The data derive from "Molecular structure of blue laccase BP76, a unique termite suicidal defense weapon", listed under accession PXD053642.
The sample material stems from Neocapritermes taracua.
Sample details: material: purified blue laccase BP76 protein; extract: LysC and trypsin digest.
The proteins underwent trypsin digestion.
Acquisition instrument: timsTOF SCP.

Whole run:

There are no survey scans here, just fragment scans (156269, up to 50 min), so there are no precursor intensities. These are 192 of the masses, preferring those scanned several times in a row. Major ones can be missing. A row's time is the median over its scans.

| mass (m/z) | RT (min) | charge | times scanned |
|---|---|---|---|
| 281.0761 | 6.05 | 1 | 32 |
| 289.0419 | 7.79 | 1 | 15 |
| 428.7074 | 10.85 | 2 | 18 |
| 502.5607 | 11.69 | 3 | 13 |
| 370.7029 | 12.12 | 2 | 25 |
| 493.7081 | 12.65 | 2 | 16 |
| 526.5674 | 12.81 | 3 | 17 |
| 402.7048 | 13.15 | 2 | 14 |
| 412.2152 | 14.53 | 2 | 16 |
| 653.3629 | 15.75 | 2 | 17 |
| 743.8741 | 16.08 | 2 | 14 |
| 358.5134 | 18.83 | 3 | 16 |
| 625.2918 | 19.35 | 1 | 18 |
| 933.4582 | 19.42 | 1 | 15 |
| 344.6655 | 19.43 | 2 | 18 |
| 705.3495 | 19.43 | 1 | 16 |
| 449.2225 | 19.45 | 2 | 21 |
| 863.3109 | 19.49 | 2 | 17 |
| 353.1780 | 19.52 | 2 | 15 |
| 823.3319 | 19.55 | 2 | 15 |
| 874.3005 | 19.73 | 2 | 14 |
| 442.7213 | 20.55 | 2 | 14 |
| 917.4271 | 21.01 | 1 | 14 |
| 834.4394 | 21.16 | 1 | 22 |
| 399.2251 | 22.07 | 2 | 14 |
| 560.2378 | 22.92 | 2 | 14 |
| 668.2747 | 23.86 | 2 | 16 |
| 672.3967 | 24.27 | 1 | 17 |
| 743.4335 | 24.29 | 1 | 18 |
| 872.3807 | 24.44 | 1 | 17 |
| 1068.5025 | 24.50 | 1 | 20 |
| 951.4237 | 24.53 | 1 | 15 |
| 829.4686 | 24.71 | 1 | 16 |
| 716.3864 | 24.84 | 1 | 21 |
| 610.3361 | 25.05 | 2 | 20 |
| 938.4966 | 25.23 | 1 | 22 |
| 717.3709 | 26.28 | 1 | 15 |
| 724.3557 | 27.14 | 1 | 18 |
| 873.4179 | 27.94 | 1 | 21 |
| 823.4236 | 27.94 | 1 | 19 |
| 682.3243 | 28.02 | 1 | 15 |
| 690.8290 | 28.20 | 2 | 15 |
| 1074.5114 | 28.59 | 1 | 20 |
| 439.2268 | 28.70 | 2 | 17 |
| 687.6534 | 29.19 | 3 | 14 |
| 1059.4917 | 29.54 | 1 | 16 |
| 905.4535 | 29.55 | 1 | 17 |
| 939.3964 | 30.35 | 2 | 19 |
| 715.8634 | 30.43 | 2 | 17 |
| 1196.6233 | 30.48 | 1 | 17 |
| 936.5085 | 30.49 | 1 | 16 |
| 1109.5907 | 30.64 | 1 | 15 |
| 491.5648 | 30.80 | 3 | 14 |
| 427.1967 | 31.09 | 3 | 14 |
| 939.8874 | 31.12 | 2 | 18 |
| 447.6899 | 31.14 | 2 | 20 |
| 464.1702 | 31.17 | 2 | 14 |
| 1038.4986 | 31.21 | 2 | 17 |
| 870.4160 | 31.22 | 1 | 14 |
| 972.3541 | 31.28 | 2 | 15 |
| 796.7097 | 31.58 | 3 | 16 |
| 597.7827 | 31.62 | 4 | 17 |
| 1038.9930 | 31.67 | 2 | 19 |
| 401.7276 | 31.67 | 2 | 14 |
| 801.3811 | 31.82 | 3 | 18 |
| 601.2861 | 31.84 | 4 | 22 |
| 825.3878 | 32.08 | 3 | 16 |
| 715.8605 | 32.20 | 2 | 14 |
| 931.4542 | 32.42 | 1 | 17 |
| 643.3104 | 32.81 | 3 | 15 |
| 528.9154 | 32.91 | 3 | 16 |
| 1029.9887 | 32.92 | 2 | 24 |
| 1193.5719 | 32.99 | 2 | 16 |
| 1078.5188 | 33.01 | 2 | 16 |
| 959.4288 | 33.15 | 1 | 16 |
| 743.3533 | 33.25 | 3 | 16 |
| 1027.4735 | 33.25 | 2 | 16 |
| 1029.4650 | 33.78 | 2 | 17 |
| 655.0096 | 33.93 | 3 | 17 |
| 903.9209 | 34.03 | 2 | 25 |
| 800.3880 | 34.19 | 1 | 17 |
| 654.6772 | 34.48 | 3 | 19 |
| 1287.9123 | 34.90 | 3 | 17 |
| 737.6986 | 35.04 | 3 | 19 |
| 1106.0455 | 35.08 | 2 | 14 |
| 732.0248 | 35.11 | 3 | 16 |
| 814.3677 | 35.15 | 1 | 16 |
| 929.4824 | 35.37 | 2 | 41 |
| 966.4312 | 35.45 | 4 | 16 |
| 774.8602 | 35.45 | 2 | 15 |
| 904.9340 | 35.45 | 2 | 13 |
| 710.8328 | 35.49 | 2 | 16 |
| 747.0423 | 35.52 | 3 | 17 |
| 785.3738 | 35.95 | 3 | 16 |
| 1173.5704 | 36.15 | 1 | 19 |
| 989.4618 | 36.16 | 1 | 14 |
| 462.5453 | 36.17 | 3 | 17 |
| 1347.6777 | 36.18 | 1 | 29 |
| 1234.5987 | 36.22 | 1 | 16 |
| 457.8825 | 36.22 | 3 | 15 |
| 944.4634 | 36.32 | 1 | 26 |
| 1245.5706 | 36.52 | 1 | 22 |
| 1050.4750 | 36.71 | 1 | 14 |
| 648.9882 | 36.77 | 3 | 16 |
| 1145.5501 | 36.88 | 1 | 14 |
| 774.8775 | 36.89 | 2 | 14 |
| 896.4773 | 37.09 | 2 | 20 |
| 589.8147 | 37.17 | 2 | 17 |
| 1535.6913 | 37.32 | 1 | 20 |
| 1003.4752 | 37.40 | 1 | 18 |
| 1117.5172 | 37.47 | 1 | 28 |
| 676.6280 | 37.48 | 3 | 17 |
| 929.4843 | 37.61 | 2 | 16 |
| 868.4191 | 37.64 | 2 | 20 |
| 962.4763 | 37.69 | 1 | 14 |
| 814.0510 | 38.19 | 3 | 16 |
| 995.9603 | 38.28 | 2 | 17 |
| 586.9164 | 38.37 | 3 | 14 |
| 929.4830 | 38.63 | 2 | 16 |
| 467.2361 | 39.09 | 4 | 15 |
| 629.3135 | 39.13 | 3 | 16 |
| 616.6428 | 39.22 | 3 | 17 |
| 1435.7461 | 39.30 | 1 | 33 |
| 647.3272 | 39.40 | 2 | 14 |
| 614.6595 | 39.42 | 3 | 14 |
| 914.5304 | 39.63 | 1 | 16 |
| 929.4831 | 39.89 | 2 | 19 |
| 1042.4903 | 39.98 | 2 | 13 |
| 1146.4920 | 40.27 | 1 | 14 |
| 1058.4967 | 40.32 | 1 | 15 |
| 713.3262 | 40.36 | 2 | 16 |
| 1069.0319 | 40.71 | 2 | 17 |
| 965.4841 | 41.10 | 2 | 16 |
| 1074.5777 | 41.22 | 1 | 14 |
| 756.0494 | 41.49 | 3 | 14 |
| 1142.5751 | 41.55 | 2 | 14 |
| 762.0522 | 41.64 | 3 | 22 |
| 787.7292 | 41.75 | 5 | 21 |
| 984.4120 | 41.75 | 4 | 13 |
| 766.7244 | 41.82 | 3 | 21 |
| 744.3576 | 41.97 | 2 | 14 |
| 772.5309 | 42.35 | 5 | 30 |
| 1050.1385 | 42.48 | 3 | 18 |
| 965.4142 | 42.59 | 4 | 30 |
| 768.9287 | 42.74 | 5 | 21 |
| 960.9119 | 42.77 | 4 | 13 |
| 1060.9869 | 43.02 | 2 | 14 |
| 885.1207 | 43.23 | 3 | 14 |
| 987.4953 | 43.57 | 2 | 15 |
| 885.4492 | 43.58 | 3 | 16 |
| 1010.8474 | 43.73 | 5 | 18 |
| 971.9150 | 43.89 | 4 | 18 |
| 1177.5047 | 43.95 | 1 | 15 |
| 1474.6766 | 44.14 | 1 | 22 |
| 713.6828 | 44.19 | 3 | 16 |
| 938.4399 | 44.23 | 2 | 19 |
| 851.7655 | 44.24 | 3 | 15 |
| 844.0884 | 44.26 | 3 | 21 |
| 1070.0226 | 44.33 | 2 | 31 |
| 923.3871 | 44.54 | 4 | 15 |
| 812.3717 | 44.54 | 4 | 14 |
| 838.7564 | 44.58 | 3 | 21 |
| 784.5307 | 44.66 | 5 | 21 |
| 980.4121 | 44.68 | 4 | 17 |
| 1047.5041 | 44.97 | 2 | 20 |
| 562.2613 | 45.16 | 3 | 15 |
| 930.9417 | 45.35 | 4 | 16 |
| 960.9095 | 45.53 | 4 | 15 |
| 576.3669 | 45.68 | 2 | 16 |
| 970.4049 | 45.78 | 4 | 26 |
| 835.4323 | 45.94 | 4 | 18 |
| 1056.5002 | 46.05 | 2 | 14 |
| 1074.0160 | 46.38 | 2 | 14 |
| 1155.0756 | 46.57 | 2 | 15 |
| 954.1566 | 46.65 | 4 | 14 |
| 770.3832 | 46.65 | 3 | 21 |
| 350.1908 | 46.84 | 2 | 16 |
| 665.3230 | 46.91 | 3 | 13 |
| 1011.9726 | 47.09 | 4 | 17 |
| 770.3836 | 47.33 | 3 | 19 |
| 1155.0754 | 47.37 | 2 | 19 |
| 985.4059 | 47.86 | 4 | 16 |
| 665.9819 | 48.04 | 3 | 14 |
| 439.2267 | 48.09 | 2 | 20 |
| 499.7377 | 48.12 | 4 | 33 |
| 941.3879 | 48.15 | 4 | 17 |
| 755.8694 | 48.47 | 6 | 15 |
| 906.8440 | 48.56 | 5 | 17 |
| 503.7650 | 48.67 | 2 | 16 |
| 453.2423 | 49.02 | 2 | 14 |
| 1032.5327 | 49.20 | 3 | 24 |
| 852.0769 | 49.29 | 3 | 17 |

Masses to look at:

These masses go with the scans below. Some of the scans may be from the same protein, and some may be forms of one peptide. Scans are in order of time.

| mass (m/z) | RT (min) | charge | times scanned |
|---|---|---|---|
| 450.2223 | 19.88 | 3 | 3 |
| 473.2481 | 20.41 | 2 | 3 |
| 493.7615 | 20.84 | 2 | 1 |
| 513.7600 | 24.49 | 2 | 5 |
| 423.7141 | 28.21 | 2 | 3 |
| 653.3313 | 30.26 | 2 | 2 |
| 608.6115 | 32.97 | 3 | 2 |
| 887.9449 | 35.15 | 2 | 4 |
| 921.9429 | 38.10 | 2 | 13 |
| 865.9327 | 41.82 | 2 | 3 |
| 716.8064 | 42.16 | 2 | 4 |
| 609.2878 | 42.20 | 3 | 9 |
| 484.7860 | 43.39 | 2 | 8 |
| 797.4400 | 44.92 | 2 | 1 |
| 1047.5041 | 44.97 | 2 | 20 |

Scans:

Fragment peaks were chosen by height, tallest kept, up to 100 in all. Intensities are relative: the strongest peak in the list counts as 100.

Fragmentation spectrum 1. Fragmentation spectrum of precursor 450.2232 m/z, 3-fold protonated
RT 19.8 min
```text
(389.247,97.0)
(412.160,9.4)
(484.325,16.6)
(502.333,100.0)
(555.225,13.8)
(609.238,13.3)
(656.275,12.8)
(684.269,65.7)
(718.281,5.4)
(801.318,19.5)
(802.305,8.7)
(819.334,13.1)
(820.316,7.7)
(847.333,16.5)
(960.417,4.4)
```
Ions assigned: nothing assigned
Best candidate: unassigned

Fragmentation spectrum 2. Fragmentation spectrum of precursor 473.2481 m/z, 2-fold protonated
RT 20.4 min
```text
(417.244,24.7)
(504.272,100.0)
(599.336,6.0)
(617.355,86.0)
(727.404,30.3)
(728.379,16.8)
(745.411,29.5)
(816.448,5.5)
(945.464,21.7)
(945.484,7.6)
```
Ions assigned: 504.27 = y(4); 617.36 = y(5); 727.40 = y(6)-H2O; 745.41 = y(6); 417.24 = y(3); 728.38 = y(6)-NH3; 945.48 = p; 816.45 = y(7)
Best candidate: EAQLSELR
ID confidence: 99%

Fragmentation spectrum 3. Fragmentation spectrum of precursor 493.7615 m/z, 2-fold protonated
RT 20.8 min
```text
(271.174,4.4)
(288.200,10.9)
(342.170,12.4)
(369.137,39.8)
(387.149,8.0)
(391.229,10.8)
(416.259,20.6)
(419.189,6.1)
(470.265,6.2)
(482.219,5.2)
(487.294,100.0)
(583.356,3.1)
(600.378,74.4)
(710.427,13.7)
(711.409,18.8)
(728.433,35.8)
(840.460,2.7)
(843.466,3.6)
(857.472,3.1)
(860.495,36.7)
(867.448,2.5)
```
Ions assigned: 487.29 = y(4); 600.38 = y(5); 369.14 = b(3)-H2O; 728.43 = y(6); 416.26 = y(3); 711.41 = y(6)-NH3; 288.20 = y(2); 387.15 = b(3); 470.27 = y(4)-NH3; 482.22 = b(4)-H2O; 271.17 = y(2)-NH3; 583.36 = y(5)-NH3; 857.47 = y(7); 840.46 = y(7)-NH3
Best candidate: EEQLAQLR
ID confidence: 99%

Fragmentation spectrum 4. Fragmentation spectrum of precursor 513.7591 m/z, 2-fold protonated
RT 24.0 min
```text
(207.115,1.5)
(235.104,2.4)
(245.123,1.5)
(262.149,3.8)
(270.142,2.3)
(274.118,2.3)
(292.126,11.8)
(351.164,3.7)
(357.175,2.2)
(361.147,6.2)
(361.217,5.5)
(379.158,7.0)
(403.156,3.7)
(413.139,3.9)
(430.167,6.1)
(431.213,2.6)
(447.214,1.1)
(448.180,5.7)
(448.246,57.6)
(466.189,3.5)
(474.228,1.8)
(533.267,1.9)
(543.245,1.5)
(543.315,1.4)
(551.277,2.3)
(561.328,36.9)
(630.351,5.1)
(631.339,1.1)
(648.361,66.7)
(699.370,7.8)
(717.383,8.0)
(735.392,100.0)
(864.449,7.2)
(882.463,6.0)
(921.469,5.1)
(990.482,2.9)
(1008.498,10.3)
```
Ions assigned: 735.39 = y(7); 648.36 = y(6); 448.25 = y(4); 561.33 = y(5); 292.13 = b(3); 717.38 = y(7)-H2O; 864.45 = y(8)-H2O; 379.16 = b(4); 361.15 = b(4)-H2O; 882.46 = y(8); 448.18 = b(5)-H2O; 361.22 = y(3); 921.47 = y(9)-H2O; 630.35 = y(6)-H2O; 262.15 = y(2); 351.16 = a(4); 466.19 = b(5); 235.10 = int(FS); 274.12 = b(3)-H2O; 245.12 = y(2)-NH3; 543.32 = y(5)-H2O; 631.34 = y(6)-NH3
Best candidate: SGFSSISVSR
ID confidence: 99%

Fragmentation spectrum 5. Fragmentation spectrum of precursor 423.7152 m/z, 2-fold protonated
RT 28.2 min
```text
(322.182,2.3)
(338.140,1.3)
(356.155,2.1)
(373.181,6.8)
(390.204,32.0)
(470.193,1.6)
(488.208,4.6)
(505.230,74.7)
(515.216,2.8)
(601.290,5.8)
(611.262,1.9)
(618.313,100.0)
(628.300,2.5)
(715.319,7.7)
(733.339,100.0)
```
Ions assigned: 733.34 = y(6); 505.23 = y(4); 488.21 = y(4)-NH3
Best candidate: LLDTDNR
ID confidence: 65%
Other contenders: LLDDTNR (prob. 5%); something else (prob. 30%)
These differ by one swap of neighbours.

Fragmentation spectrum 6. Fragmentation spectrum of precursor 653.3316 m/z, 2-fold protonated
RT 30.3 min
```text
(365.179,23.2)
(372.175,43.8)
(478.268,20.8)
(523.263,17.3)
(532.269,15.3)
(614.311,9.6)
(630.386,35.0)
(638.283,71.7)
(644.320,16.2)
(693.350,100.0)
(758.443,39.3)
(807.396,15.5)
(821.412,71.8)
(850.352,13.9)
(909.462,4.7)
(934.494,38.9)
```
Ions assigned: 693.35 = y(6); 821.41 = y(7); 372.18 = b(3); 934.49 = y(8); 365.18 = y(3); 478.27 = y(4); 523.26 = y(9)-H2O++; 644.32 = p-H2O++; 532.27 = y(9)++
Best candidate: EIELQSQLSMK
ID confidence: 99%

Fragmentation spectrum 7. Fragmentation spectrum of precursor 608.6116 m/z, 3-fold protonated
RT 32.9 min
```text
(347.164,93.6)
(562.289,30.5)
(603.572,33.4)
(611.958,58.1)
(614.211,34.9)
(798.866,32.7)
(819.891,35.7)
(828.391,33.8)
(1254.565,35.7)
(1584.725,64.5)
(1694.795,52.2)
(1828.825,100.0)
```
Ions assigned: nothing assigned
Best candidate: not identified

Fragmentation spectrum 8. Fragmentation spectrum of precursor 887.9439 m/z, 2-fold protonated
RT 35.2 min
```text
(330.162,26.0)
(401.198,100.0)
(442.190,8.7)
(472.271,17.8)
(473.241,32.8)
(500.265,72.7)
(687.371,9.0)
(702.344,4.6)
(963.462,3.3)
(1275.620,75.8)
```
Ions assigned: nothing assigned
Best candidate: unknown

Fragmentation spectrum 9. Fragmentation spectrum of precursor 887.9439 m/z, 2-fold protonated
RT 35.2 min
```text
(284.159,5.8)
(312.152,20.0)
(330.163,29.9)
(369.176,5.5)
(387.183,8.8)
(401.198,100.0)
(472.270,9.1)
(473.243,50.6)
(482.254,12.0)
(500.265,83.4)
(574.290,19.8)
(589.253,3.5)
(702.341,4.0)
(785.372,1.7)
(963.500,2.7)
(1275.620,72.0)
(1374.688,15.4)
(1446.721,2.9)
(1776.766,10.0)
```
Ions assigned: nothing assigned
Best candidate: unidentified

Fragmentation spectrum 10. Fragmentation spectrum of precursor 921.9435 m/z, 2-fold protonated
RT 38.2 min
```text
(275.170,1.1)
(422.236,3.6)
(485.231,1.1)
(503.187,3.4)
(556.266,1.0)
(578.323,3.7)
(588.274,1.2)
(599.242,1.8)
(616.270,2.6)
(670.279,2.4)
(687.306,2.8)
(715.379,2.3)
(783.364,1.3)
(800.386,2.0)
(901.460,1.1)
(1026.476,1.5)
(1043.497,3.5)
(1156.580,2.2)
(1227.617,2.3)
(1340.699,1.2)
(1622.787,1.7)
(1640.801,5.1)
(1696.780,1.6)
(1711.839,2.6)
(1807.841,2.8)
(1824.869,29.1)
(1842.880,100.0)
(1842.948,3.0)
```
Ions assigned: 422.24 = y(3); 1711.84 = y(14); 1696.78 = b(14)
Best candidate: MQIESLNEELAYM(ox)KK
ID confidence: 35%
Other contenders: M(ox)QIESLNEELAYMKK (prob. 10%); something else (prob. 55%)
The site of the modification is ambiguous.

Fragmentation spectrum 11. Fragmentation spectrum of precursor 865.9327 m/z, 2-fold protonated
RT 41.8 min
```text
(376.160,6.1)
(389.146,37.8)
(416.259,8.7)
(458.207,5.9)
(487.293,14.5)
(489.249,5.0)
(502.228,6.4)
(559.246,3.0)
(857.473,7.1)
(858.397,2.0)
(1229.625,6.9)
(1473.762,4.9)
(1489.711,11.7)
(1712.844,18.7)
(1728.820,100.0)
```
Against scan 3, this peptide measures about 744.34 Da heavier. Recurring here: that scan's y(3), y(4) and y(7).
Ions assigned: 389.15 = b(3); 487.29 = y(4); 416.26 = y(3); 857.47 = y(7); 1229.63 = y(11); 502.23 = b(4); 1473.76 = y(13); 559.25 = b(5)
Best candidate: QEMIGSVEEQLAQLR
ID confidence: 99%

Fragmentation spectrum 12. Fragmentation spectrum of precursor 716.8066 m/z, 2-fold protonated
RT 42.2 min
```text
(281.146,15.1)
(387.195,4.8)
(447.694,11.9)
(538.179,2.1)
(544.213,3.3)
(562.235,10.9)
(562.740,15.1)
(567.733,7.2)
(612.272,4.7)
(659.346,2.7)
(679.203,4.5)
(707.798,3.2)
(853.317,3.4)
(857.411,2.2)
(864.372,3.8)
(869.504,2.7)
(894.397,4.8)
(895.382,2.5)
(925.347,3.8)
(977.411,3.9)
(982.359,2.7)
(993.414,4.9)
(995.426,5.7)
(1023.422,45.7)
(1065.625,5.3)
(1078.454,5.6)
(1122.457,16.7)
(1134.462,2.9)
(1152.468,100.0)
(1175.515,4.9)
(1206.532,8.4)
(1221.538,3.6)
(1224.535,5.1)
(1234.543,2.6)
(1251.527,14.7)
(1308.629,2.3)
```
Ions assigned: nothing assigned
Best candidate: no peptide assigned

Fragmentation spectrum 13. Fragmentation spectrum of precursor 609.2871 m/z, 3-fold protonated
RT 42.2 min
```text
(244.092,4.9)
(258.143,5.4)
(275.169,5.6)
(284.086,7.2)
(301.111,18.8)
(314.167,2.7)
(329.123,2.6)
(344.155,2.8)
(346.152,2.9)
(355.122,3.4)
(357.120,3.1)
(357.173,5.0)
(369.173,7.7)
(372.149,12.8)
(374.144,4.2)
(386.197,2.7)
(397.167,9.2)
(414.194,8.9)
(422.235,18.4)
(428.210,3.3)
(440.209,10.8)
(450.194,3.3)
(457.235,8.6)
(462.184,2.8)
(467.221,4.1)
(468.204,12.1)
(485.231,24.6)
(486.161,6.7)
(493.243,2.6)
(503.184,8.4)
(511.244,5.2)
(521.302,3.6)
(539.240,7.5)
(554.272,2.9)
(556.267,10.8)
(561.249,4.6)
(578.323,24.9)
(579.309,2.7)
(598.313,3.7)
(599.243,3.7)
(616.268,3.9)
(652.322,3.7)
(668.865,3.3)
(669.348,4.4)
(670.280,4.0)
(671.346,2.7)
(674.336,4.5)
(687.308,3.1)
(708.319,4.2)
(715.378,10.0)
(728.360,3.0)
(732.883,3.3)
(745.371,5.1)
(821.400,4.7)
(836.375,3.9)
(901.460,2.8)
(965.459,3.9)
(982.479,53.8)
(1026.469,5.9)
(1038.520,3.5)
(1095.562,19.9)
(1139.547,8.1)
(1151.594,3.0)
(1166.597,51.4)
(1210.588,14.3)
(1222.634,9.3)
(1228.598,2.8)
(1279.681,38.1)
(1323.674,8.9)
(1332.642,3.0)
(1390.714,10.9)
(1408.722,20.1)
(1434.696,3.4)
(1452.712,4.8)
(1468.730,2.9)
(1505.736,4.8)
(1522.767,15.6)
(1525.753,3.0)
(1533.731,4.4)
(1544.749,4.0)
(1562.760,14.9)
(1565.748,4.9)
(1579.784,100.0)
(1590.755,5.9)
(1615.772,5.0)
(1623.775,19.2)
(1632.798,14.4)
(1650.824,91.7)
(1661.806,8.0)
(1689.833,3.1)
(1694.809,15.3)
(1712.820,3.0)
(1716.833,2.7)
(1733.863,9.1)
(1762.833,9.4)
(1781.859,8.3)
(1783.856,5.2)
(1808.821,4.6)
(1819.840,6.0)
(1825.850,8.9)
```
Ions assigned: 578.32 = y(5); 1623.78 = y(14); 422.24 = y(3); 1694.81 = y(15); 1210.59 = y(10); 715.38 = y(6); 1825.85 = p; 1323.67 = y(11); 503.18 = b(5); 1139.55 = y(9); 486.16 = b(5)-NH3; 275.17 = y(2); 258.14 = y(2)-NH3; 511.24 = y(8)-NH3++; 1452.71 = y(12); 374.14 = b(4); 670.28 = b(7)-NH3; 616.27 = b(6); 599.24 = b(6)-NH3; 521.30 = y(4); 1038.52 = y(8); 1434.70 = y(12)-H2O; 357.12 = b(4)-NH3; 687.31 = b(7); 346.15 = a(4); 901.46 = y(7)
Best candidate: MAGNELATHWHGVFQK
ID confidence: 75%
Other contenders: something else (prob. 25%)

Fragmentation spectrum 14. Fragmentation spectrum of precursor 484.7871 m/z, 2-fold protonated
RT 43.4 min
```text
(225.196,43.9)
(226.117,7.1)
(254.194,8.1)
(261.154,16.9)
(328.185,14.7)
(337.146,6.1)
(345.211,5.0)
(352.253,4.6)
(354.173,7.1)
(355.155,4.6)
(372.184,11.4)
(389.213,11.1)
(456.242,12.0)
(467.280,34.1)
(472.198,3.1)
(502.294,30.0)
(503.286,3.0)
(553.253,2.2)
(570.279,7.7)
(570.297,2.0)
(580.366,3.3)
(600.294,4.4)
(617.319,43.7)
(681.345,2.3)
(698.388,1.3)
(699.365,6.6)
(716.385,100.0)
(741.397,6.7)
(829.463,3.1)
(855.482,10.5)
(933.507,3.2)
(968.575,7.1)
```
Ions assigned: nothing assigned
Best candidate: none found

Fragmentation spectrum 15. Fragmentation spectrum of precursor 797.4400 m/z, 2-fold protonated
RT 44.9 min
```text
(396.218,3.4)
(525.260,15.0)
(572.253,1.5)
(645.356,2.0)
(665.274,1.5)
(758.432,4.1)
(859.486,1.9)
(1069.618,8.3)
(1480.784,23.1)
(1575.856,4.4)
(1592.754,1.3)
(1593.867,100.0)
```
Ions assigned: 1593.87 = p; 1480.78 = y(13); 525.26 = b(5); 1069.62 = y(9); 758.43 = y(6); 396.22 = b(4); 645.36 = y(5); 859.49 = y(7)
Best candidate: LPGQEPITLLLEDR
ID confidence: 40%
Other contenders: something else (prob. 60%)

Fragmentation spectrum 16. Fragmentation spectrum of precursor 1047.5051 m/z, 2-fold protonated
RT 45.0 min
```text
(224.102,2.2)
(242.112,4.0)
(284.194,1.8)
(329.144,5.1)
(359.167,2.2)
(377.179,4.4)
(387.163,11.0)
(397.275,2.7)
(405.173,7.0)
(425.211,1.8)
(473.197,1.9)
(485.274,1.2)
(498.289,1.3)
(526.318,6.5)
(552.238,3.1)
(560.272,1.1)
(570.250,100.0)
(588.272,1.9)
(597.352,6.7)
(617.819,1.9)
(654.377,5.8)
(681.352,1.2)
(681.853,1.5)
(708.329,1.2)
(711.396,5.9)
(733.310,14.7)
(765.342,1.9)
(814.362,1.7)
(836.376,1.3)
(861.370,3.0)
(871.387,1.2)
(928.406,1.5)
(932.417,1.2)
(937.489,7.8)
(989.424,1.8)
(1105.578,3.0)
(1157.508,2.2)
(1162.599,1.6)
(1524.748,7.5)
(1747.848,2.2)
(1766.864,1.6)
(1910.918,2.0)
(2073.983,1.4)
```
Ions assigned: nothing assigned
Best candidate: no confident match

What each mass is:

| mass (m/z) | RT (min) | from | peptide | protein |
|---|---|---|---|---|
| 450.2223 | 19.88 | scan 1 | no label | - |
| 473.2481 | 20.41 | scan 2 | EAQLSELR | - |
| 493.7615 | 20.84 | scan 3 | EEQLAQLR | KRT16 of Homo sapiens (or a close relative), a contaminant |
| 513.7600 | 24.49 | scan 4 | SGFSSISVSR | KRT6B of Homo sapiens (or a close relative), a contaminant |
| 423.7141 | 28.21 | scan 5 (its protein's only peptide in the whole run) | LLDTDNR (uncertain) | Cytochrome c oxidase subunit 2 (A7XMX7), if the peptide is right (rests on one peptide) |
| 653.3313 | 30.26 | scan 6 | EIELQSQLSMK | KRT16 of Homo sapiens (or a close relative), a contaminant |
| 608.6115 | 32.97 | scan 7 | no label | - |
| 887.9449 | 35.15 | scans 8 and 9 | no label | - |
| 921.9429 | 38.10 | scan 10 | MQIESLNEELAYM(ox)KK (only a guess) | - |
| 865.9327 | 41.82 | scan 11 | QEMIGSVEEQLAQLR | KRT14 of Homo sapiens (or a close relative), a contaminant |
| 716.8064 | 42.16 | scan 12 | no label | - |
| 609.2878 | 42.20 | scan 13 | MAGNELATHWHGVFQK (uncertain) | - |
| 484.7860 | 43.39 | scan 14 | no label | - |
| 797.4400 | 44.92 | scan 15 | LPGQEPITLLLEDR (only a guess) | - |
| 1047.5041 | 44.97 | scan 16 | no label | - |

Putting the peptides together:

- Scans 3 and 6: 2 peptides of Keratin, type I cytoskeletal 16 (KRT16, P08779, Homo sapiens), a common contaminant. These scans cover residues 344-354 and 383-390 of its 473 residues.